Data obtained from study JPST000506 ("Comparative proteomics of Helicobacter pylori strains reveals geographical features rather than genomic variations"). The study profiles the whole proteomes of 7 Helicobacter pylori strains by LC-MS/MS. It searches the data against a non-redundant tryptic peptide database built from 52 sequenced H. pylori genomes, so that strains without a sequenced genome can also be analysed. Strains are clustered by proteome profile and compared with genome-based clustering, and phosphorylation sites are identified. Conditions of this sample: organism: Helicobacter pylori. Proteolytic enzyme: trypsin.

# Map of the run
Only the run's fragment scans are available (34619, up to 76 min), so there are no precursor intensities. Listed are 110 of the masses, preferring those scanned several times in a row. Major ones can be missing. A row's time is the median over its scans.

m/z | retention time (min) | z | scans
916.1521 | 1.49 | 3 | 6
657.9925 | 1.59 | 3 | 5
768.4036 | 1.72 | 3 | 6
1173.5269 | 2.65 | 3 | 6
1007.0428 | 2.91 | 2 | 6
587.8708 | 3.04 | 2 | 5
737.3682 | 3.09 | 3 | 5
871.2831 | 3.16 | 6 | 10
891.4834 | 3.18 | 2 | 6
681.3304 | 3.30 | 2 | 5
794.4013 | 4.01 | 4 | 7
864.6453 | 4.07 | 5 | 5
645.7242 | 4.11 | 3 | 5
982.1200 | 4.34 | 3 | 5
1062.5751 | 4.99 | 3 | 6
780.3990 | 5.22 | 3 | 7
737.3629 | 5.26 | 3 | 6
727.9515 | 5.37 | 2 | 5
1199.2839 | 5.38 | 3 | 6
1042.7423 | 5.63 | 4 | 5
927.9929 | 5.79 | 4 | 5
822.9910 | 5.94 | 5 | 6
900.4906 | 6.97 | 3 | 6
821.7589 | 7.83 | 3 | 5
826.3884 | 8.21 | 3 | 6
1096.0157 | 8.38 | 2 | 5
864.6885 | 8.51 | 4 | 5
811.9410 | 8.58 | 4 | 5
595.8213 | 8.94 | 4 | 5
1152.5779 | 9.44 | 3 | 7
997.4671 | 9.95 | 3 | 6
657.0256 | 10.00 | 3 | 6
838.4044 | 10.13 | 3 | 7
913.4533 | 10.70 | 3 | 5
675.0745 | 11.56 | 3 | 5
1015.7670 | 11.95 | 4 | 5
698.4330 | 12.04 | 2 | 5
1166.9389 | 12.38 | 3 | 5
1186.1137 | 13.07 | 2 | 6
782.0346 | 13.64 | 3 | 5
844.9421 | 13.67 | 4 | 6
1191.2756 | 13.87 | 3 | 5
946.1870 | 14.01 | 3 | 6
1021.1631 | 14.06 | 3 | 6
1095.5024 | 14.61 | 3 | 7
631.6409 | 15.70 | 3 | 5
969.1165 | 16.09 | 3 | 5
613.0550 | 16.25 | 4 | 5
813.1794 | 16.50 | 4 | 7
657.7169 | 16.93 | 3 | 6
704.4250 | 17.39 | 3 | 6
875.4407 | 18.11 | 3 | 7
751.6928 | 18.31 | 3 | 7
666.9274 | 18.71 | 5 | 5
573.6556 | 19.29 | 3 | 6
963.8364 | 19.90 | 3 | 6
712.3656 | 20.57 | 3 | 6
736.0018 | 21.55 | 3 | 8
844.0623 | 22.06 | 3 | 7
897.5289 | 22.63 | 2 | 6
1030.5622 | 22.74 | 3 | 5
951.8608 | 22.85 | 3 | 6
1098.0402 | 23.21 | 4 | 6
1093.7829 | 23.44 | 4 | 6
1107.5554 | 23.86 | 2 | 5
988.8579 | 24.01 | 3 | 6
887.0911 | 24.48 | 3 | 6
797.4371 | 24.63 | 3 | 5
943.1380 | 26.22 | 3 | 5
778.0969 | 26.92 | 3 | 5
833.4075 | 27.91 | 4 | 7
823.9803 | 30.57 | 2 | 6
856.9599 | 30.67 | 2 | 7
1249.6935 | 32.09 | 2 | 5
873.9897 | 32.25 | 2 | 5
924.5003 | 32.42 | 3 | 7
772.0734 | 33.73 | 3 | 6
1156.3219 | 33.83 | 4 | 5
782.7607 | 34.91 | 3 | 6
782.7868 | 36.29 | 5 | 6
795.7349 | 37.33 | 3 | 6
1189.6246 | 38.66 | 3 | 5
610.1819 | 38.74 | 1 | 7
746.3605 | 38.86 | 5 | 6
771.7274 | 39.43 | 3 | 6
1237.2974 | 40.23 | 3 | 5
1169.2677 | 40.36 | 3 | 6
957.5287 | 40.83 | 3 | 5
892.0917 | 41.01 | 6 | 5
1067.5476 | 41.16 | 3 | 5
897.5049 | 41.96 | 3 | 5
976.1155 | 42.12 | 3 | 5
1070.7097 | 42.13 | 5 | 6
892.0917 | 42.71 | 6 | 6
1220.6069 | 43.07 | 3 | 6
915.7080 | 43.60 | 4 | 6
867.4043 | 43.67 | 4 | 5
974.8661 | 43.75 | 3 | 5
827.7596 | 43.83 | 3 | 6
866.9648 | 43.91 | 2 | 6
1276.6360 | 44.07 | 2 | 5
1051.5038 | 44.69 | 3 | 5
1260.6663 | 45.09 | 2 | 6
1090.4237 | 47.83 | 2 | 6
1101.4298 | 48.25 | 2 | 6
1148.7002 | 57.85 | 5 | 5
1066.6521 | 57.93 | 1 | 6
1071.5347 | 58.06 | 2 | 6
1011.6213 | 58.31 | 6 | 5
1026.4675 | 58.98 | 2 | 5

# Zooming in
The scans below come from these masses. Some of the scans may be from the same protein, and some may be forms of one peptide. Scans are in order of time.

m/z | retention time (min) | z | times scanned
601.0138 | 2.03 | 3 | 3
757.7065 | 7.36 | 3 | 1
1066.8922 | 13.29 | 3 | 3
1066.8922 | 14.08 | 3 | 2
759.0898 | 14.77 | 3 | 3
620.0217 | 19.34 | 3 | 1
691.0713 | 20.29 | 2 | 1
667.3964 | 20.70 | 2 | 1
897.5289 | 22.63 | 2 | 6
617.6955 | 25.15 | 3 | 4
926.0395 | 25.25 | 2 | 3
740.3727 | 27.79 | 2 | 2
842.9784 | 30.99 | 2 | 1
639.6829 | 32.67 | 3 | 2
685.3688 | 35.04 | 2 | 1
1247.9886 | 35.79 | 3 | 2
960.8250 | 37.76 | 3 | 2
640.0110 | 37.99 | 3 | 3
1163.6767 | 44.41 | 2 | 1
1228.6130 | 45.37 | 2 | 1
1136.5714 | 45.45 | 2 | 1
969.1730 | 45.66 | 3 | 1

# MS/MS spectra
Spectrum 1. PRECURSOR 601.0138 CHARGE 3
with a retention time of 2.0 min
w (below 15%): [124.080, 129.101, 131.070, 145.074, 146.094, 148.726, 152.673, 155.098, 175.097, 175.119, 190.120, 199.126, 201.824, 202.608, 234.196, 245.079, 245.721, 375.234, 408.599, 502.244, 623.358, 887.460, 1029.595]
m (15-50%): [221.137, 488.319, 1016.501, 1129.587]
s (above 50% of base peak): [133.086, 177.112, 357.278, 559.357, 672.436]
Rank 1: KLISC[Carbamidomethyl]GIDELLALISR (99%)
Ions assigned: 175.119 y1; 375.234 y3; 488.319 y4; 559.357 y5; 672.436 y6; 887.460 b8; 1016.501 b9; 1029.595 y9; 1129.587 b10

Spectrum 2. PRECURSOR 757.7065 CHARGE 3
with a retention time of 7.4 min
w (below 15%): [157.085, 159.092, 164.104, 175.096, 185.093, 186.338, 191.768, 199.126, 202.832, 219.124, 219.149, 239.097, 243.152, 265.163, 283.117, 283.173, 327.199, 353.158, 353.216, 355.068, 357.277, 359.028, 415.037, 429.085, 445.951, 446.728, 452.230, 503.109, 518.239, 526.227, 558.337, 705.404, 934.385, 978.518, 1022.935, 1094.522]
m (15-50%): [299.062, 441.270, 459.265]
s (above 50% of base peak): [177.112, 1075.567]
Rank 1: QNNSVFEDM[Oxidation]IPSWFVGVAGR selected as M+2 (90%)
Ions assigned: 159.092 immonium W; 185.093 internal PS; 459.265 y5; 518.239 internal PSWF; 526.227 b5-NH3; 558.337 y6; 705.404 y7; 934.385 b8; 978.518 y9; 1075.567 y10

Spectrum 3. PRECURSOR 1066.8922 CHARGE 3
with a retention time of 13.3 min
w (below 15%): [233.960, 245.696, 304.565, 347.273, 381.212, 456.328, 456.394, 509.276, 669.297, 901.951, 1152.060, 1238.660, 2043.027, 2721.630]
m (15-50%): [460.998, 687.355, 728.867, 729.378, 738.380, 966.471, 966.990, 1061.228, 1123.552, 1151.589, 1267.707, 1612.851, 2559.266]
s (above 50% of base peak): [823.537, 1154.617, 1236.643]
Rank 1: DFSYRPPFIIHTLSQELANAYLLQYAK (90%)
Ions assigned: 381.212 y3; 509.276 y4; 669.297 b5; 687.355 b11 2+; 728.867 b12-H2O 2+; 729.378 b12-NH3 2+; 901.951 b15 2+; 966.471 b16 2+; 1061.228 parent-NH3 3+; 1123.552 b9; 1154.617 y10; 1236.643 b10; 1267.707 y11; 2559.266 b22-H2O

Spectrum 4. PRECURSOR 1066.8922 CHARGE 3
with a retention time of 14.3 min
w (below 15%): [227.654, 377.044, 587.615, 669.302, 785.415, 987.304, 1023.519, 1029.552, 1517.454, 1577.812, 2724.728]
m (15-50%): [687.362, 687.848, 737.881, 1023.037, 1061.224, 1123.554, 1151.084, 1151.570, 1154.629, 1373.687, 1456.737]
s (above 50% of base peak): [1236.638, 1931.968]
Same precursor as scan 3. Recurring here: that scan's b5, b9, b10, b11 2+ and y10.
Rank 1: DFSYRPPFIIHTLSQELANAYLLQYAK (90%)
Ions assigned: 669.302 b5; 687.362 b11 2+; 737.881 b12 2+; 785.415 b13-H2O 2+; 1023.037 b17 2+; 1029.552 y18-H2O 2+; 1061.224 parent-NH3 3+; 1123.554 b9; 1151.084 b20 2+; 1154.629 y10; 1236.638 b10; 1373.687 b11; 1456.737 b12-H2O; 1931.968 b16

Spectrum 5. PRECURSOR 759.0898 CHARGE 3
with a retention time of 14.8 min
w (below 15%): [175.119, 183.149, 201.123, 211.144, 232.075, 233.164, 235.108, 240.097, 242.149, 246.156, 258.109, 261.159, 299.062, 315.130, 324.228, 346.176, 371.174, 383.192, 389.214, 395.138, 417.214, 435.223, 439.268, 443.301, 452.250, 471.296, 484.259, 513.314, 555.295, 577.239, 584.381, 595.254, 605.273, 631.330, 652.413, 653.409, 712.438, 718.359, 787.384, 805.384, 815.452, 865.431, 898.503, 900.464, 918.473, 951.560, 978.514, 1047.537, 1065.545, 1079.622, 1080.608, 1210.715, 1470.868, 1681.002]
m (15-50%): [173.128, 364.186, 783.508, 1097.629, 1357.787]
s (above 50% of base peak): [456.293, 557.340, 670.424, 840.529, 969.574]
Rank 1: SIYAC[Carbamidomethyl]PILFLQEGILTPIAR (99%)
Ions assigned: 173.128 a2; 175.119 y1; 183.149 internal PI-CO; 201.123 b2; 211.144 internal PI; 232.075 internal AC[Carbamidomethyl]; 233.164 internal LF-CO; 235.108 internal YA; 240.097 internal QE-H2O; 242.149 internal LQ; 246.156 y2; 258.109 internal QE; 261.159 internal LF; 315.130 internal QEG; 324.228 internal PIL; 346.176 b3-H2O; 364.186 b3; 371.174 internal C[Carbamidomethyl]PI; 395.138 internal YAC[Carbamidomethyl]; 417.214 b4-H2O; 435.223 b4; 439.268 y4-NH3; 456.293 y4; 471.296 internal PILF; 484.259 internal C[Carbamidomethyl]PIL; 557.340 y5; 577.239 b5-H2O; 584.381 internal PILFL; 595.254 b5; 652.413 y6-H2O; 670.424 y6; 712.438 internal PILFLQ; 783.508 y7; 787.384 b7-H2O; 805.384 b7; 840.529 y8; 900.464 b8-H2O; 918.473 b8; 951.560 y9-H2O; 969.574 y9; 1047.537 b9-H2O; 1065.545 b9; 1079.622 y10-H2O; 1080.608 y10-NH3; 1097.629 y10; 1210.715 y11; 1357.787 y12; 1470.868 y13; 1681.002 y15

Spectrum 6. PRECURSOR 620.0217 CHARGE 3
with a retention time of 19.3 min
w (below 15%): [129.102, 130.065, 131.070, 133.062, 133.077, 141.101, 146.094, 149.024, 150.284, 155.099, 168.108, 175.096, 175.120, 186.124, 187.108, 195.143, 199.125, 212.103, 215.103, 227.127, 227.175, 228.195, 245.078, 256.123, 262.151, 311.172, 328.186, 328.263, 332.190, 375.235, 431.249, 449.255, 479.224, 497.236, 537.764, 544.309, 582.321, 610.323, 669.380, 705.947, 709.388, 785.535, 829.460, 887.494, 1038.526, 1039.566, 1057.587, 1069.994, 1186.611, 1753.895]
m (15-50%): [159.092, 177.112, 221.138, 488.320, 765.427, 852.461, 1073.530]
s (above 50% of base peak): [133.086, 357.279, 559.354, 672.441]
Relative to scan 1, the neutral mass is about 57.02 Da heavier. Recurring here: scan 1's y1, y3, y4, y5 and y6. Shifted by that mass: scan 1's b9 to 1073.530, b10 to 1186.611.
Rank 1: K[Carbamidomethyl]LISC[Carbamidomethyl]GIDELLALISR (55%); alternatively [Carbamidomethyl]-KLISC[Carbamidomethyl]GIDELLALISR (20%)
The site of the modification is ambiguous.
Ions assigned under the best match: 141.101 b2-H2O 2+; 175.120 y1; 262.151 y2; 375.235 y3; 488.320 y4; 559.354 y5; 672.441 y6; 829.460 b7; 1073.530 b9; 1186.611 b10

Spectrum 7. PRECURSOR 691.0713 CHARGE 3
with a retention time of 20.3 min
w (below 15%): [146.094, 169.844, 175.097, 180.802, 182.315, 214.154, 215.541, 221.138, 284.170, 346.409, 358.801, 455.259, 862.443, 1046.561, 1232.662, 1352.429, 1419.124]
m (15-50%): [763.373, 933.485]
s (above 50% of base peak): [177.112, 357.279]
Rank 1: QILTGVLLSVLAVSSAYAHK selected as M+1 (90%)
Ions assigned: 214.154 a2; 284.170 y2; 763.373 y7; 862.443 y8; 933.485 y9; 1046.561 y10; 1232.662 y12

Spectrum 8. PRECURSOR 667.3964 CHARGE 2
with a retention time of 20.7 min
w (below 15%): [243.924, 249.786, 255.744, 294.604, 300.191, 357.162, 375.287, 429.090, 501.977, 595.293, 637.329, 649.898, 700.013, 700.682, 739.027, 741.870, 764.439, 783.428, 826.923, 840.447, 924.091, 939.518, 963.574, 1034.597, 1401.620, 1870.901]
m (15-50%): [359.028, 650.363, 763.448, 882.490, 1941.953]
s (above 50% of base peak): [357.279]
Rank 1: SVLASLLTFLNR (90%)
Ions assigned: 300.191 b3; 650.363 y5; 763.448 y6; 963.574 y8; 1034.597 y9

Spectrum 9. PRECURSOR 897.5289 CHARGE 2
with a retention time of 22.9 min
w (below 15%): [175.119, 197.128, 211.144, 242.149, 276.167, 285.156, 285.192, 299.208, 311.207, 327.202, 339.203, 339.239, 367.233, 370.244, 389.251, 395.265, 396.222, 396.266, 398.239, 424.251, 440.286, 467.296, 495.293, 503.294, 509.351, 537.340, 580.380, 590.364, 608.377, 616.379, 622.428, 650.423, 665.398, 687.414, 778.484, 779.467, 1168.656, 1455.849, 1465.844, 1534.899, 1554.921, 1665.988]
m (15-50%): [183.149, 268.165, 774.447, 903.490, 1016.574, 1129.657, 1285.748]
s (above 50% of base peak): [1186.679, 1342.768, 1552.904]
Rank 1: GAIPIGVGLIESAINLTR (99%)
Ions assigned: 175.119 y1; 183.149 internal IP-CO; 211.144 internal IP; 242.149 b3; 268.165 internal PIG; 276.167 y2; 311.207 a4; 327.202 internal IGVG; 339.203 b4; 367.233 internal PIGV; 389.251 y3; 395.265 internal AIPI; 503.294 y4; 537.340 internal PIGVGL; 580.380 a7; 590.364 b7-H2O; 608.377 b7; 616.379 y5; 665.398 b8; 687.414 y6; 774.447 y7; 778.484 b9; 903.490 y8; 1016.574 y9; 1129.657 y10; 1186.679 y11; 1285.748 y12; 1342.768 y13; 1455.849 y14; 1534.899 y15-H2O; 1552.904 y15; 1665.988 y16

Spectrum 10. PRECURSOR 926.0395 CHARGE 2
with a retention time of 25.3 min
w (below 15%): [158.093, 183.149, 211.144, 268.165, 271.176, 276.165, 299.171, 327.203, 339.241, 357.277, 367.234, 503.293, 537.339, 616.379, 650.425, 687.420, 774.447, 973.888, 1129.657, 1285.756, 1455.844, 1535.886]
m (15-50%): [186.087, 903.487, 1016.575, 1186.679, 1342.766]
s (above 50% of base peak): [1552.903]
Relative to scan 9, the neutral mass is about 57.02 Da heavier. Shared peaks include that scan's y8, y9, y10, y11, y12, y13, y14 and y15. Shifted by that mass: that scan's b3 to 299.171.
Rank 1: [Carbamidomethyl]-GAIPIGVGLIESAINLTR (70%)
Ions assigned: 158.093 a2; 183.149 internal IP-CO; 186.087 b2; 211.144 internal IP; 268.165 internal PIG; 271.176 a3; 276.165 y2; 299.171 b3; 327.203 internal IGVG; 367.234 internal PIGV; 503.293 y4; 537.339 internal PIGVGL; 616.379 y5; 687.420 y6; 774.447 y7; 903.487 y8; 1016.575 y9; 1129.657 y10; 1186.679 y11; 1285.756 y12; 1342.766 y13; 1455.844 y14; 1535.886 y15-NH3; 1552.903 y15

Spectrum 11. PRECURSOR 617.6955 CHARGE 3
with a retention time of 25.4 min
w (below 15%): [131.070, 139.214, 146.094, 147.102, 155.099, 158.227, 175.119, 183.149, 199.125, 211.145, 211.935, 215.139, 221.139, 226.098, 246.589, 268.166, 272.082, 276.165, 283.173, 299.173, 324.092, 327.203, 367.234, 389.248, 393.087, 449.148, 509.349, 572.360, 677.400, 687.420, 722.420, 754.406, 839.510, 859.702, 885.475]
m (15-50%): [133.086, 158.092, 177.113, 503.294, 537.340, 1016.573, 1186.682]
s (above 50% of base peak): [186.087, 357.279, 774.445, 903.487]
Against scan 9, the neutral mass is about 57.02 Da heavier. The peaks in common include that scan's y2, y3, y4, y6, y7, y8, y9 and y11. Shifted by that mass: scan 9's b3 to 299.173, b8 to 722.420.
Rank 1: [Carbamidomethyl]-GAIPIGVGLIESAINLTR (70%)
Ions assigned: 158.092 a2; 175.119 y1; 183.149 internal IP-CO; 186.087 b2; 211.145 internal IP; 215.139 internal LT; 268.166 internal PIG; 276.165 y2; 299.173 b3; 327.203 internal IGVG; 367.234 internal PIGV; 389.248 y3; 503.294 y4; 537.340 internal PIGVGL; 687.420 y6; 722.420 b8; 774.445 y7; 885.475 y8-H2O; 903.487 y8; 1016.573 y9; 1186.682 y11

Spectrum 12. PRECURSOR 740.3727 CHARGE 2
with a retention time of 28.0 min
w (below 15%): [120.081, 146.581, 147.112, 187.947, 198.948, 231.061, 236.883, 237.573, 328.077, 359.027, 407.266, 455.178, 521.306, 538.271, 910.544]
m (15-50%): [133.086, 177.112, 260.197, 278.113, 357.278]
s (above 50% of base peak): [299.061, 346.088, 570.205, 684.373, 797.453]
Rank 1: [Gln->pyro-Glu]-QLDDDIIYNFLK (99%)
Ions assigned: 120.081 immonium F; 147.112 y1; 231.061 internal DD; 260.197 y2; 278.113 internal YN; 346.088 internal DDD; 407.266 y3; 455.178 b4; 521.306 y4; 570.205 b5; 684.373 y5; 797.453 y6; 910.544 y7

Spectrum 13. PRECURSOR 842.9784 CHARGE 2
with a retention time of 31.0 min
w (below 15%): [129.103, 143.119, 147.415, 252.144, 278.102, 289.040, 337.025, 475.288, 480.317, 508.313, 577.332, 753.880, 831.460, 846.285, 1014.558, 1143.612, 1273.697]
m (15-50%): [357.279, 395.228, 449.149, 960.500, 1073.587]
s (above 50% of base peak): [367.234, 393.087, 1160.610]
Rank 1: QLGLISLENLENTLK (90%)
Ions assigned: 129.103 y1-H2O; 395.228 b4-NH3; 475.288 y4; 508.313 b5-NH3; 831.460 y7; 960.500 y8; 1073.587 y9; 1160.610 y10; 1273.697 y11

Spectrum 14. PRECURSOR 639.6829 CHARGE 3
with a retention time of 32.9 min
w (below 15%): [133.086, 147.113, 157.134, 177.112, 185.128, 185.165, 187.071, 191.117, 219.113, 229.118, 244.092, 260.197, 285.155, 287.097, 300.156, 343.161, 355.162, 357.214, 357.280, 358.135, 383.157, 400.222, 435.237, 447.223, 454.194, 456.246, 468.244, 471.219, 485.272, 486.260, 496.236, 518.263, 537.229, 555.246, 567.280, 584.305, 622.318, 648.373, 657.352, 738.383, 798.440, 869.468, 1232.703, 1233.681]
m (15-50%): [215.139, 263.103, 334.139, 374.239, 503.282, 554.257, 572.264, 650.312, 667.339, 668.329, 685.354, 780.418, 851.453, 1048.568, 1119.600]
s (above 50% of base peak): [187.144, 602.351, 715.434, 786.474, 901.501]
Rank 1: TIADNGLLAFDALVENLK (99%)
Ions assigned: 147.113 y1; 157.134 internal IA-CO; 185.128 internal IA; 187.071 internal AD; 187.144 a2; 191.117 internal AF-CO; 215.139 b2; 219.113 internal AF; 229.118 internal VE; 244.092 internal EN; 260.197 y2; 263.103 internal FD; 285.155 internal NGL; 287.097 internal DNG; 300.156 internal IAD; 334.139 internal AFD; 343.161 internal VEN; 357.214 y3-NH3; 358.135 internal ADNG; 374.239 y3; 447.223 internal LAFD; 456.246 internal LVEN; 485.272 y4-H2O; 486.260 y4-NH3; 503.282 y4; 554.257 b6-H2O; 555.246 b6-NH3; 572.264 b6; 602.351 y5; 657.352 a7; 667.339 b7-H2O; 668.329 b7-NH3; 685.354 b7; 715.434 y6; 780.418 b8-H2O; 786.474 y7; 798.440 b8; 851.453 b9-H2O; 869.468 b9; 901.501 y8; 1048.568 y9; 1119.600 y10; 1232.703 y11

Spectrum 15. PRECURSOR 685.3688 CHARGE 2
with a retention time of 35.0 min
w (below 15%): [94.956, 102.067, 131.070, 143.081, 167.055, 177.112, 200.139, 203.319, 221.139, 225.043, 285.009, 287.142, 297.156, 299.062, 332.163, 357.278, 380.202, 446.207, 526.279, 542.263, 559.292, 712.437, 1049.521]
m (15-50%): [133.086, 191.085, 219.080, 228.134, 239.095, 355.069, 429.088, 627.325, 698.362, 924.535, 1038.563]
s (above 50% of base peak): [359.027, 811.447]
Rank 1: SMINILATFFGR (99%)
Ions assigned: 191.085 a2; 200.139 internal IN-CO; 219.080 b2; 228.134 internal IN; 332.163 b3; 446.207 b4; 526.279 y4; 542.263 b5-NH3; 559.292 b5; 627.325 y5; 698.362 y6; 811.447 y7; 924.535 y8

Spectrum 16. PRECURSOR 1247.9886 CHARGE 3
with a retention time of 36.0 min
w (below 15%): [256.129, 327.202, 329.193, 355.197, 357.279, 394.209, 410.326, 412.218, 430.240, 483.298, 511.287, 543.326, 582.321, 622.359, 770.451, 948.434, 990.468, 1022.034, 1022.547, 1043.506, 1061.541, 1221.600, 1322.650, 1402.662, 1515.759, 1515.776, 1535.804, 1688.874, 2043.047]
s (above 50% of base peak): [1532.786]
Rank 1: LVESFDDAAILNNLLAPSAVGVPITC[Carbamidomethyl]YQNIITGPR (90%)
Ions assigned: 256.129 internal APS; 327.202 internal AVGV; 329.193 y3; 355.197 internal PSAV; 412.218 internal PSAVG; 430.240 y4; 511.287 internal PSAVGV; 543.326 y5; 770.451 y7; 948.434 b9; 1022.034 y19 2+; 1043.506 b10-H2O; 1221.600 y10; 1322.650 y11; 1515.759 y13-NH3; 1515.776 b14; 1532.786 y13; 1688.874 y15; 2043.047 y19

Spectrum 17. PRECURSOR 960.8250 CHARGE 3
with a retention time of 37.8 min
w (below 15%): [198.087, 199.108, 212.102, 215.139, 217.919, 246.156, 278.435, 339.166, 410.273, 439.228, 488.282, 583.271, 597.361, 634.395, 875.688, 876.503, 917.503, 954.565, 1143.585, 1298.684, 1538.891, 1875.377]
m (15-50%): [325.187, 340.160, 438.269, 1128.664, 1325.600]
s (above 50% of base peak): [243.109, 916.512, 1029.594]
Rank 1: VGETLYYGAGAGGEPTASAVISDIIEIAR (60%)
Ions assigned: 199.108 internal PT; 215.139 internal TL; 243.109 internal GAGG; 246.156 y2; 488.282 y4; 916.512 y8; 1029.594 y9; 1128.664 y10; 1325.600 b14

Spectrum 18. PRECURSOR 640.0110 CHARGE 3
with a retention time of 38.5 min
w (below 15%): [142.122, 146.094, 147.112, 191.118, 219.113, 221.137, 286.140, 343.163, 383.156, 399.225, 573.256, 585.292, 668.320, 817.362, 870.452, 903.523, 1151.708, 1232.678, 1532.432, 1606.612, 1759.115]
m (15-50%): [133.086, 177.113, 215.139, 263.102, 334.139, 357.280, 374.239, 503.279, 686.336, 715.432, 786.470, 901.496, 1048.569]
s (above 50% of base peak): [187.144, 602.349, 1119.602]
Against scan 14, the neutral mass is about 0.98 Da heavier. Recurring here: scan 14's y4, y5, y6, y7, y8, y9, y10 and y11. Shifted by that mass: scan 14's b6 to 573.256, b7 to 686.336, b9 to 870.452.
Rank 1: TIADN[Deamidated]GLLAFDALVENLK (90%)
Ions assigned: 147.112 y1; 187.144 a2; 191.118 internal AF-CO; 215.139 b2; 219.113 internal AF; 263.102 internal FD; 286.140 internal N[Deamidated]GL; 334.139 internal AFD; 343.163 internal VEN; 374.239 y3; 399.225 internal N[Deamidated]GLL; 503.279 y4; 573.256 b6; 602.349 y5; 668.320 b7-H2O; 686.336 b7; 715.432 y6; 786.470 y7; 870.452 b9; 901.496 y8; 1048.569 y9; 1119.602 y10; 1232.678 y11

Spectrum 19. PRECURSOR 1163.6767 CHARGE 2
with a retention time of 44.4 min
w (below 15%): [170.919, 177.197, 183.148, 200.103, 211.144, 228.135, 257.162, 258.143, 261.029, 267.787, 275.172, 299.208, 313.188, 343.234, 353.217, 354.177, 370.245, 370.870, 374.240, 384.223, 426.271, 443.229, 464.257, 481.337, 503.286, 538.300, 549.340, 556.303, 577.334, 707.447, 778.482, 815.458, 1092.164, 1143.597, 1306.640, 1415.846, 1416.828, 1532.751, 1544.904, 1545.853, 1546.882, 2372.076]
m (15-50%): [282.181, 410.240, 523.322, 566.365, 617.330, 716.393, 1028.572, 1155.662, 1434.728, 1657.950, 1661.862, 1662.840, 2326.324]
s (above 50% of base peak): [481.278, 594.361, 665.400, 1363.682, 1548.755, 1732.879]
Rank 1: LGGVASAILEFLSEQNILKPVK (90%)
Ions assigned: 228.135 b3; 343.234 y3; 538.300 b7-H2O; 556.303 b7; 1155.662 y10; 1415.846 y12; 1657.950 y14; 2326.324 parent
Further peaks fit a co-eluting peptide: APLAQIAINAGYDGGVVVNEVQK, charge 2, m/z 1163.62; its peaks: 275.172 y2; 282.181 b3; 353.217 b4; 374.240 y3; 481.278 b5; 503.286 y4; 594.361 b6; 617.330 y5; 665.400 b7; 716.393 y6; 778.482 b8; 815.458 y7; 1028.572 y10; 1143.597 y11; 1363.682 y13; 1434.728 y14; 1732.879 y17

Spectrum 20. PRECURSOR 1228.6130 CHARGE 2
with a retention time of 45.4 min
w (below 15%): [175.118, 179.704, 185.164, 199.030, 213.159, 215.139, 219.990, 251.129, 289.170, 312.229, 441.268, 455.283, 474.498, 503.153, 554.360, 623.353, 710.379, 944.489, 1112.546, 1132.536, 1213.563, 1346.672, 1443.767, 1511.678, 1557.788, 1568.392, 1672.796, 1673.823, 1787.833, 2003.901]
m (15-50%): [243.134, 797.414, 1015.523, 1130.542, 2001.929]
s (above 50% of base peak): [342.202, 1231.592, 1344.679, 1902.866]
Rank 1: IEVIVDDDNVITDAFSSSTLFR (99%)
Ions assigned: 175.118 y1; 185.164 internal VI-CO; 213.159 internal VI; 215.139 a2; 243.134 b2; 312.229 internal VIV; 342.202 b3; 441.268 internal EVIV; 455.283 b4; 554.360 b5; 623.353 y5; 710.379 y6; 797.414 y7; 944.489 y8; 1015.523 y9; 1112.546 b10; 1130.542 y10; 1213.563 y11-H2O; 1231.592 y11; 1344.679 y12; 1443.767 y13; 1557.788 y14; 1672.796 y15; 1787.833 y16; 1902.866 y17; 2001.929 y18

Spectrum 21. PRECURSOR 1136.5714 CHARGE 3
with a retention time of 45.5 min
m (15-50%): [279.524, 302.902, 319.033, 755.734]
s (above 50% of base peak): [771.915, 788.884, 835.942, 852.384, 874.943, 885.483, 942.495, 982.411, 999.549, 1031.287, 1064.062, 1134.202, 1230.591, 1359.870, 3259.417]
Rank 1: SLIEALIHAGAHLDTQVNIEWLDSENFNEK selected as M+1 (60%)
Ions assigned: 771.915 b15 2+; 835.942 b16 2+; 885.483 b17 2+; 942.495 b18 2+; 982.411 y8

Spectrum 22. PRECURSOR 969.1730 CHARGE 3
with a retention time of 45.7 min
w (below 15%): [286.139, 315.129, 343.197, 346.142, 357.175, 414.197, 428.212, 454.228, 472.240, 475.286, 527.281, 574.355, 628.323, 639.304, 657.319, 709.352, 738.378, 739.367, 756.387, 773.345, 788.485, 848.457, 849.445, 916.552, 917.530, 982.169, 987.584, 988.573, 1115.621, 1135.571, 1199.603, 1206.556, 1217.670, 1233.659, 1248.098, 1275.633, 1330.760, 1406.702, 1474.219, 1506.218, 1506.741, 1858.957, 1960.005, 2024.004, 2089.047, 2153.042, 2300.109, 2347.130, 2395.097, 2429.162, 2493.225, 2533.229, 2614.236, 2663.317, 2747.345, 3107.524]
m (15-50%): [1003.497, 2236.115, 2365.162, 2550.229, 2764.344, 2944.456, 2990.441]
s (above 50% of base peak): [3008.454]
Rank 1: TTTSVIDTTNDAQNLLTQAQ[Deamidated]TIVNTLK (80%); alternatively TTTSVIDTTNDAQNLLTQ[Deamidated]AQTIVNTLK (10%)
The site of the modification is ambiguous.
Ions assigned under the best match: 286.139 b3-H2O; 472.240 b5-H2O; 475.286 y4; 574.355 y5; 788.485 y7; 917.530 y8; 988.573 y9; 1217.670 y11; 1330.760 y12

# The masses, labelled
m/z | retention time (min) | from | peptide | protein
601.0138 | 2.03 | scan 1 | KLISC[Carbamidomethyl]GIDELLALISR | HP_0117
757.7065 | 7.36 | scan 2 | QNNSVFEDM[Oxidation]IPSWFVGVAGR selected as M+2 | Lipase (A0A4Y4X1Q0)
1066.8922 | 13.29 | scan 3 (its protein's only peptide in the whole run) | DFSYRPPFIIHTLSQELANAYLLQYAK | Response regulator (A0AB37V143) (rests on one peptide)
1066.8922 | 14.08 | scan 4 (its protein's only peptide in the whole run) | DFSYRPPFIIHTLSQELANAYLLQYAK | Response regulator (A0AB37V143) (rests on one peptide)
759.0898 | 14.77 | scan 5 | SIYAC[Carbamidomethyl]PILFLQEGILTPIAR | pyrG
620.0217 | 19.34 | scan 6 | K[Carbamidomethyl]LISC[Carbamidomethyl]GIDELLALISR (uncertain) | HP_0117, if the peptide is right
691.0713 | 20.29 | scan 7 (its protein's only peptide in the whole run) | QILTGVLLSVLAVSSAYAHK selected as M+1 | Secreted protein involved in flagellar motility (A0A238GW57) (rests on one peptide)
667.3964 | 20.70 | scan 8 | SVLASLLTFLNR | Penta-phosphate guanosine-3'-pyrophosphohydrolase (A0A4Y4WU36)
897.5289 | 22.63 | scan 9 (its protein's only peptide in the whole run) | GAIPIGVGLIESAINLTR | Purine-nucleoside phosphorylase (A0A7K1NZK8) (rests on one peptide)
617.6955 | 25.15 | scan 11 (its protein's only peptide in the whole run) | [Carbamidomethyl]-GAIPIGVGLIESAINLTR (uncertain) | Purine-nucleoside phosphorylase (A0A7K1NZK8), if the peptide is right (rests on one peptide)
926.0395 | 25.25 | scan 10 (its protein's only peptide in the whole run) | [Carbamidomethyl]-GAIPIGVGLIESAINLTR (uncertain) | Purine-nucleoside phosphorylase (A0A7K1NZK8), if the peptide is right (rests on one peptide)
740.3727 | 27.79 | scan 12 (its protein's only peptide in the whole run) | [Gln->pyro-Glu]-QLDDDIIYNFLK | Methyltransferase (A0AAX0RIA6) (rests on one peptide)
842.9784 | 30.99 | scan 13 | QLGLISLENLENTLK | R.Pab1 family restriction endonuclease (A0A7K1P137)
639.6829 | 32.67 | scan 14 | TIADNGLLAFDALVENLK | Nickel-dependent hydrogenase large subunit (A0A7K1P1Y1)
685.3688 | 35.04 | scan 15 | SMINILATFFGR | Penta-phosphate guanosine-3'-pyrophosphohydrolase (A0A4Y4WU36)
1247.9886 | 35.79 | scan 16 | LVESFDDAAILNNLLAPSAVGVPITC[Carbamidomethyl]YQNIITGPR | Iron-sulfur cluster-binding protein (A0A438W3E0)
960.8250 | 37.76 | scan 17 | VGETLYYGAGAGGEPTASAVISDIIEIAR (uncertain) | hom, if the peptide is right
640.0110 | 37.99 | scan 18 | TIADN[Deamidated]GLLAFDALVENLK | Nickel-dependent hydrogenase large subunit (A0A7K1P1Y1)
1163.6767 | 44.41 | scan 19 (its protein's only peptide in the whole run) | LGGVASAILEFLSEQNILKPVK | dxs (rests on one peptide)
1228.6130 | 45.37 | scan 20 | IEVIVDDDNVITDAFSSSTLFR | Nickel-dependent hydrogenase large subunit (A0A7K1P1Y1)
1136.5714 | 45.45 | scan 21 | SLIEALIHAGAHLDTQVNIEWLDSENFNEK selected as M+1 (uncertain) | pyrG, if the peptide is right
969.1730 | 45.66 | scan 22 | TTTSVIDTTNDAQNLLTQAQ[Deamidated]TIVNTLK (site uncertain) | hopQ

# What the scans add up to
- Scans 8 and 15: 2 peptides of Penta-phosphate guanosine-3'-pyrophosphohydrolase (B0X69_05920, A0A4Y4WU36). These scans cover residues 517-528 and 707-718 of its 777 residues.
- Scans 14, 18 and 20: 2 peptides of Nickel-dependent hydrogenase large subunit (F7218_07490, A0A7K1P1Y1). These scans cover residues 19-40 and 440-457 of its 578 residues.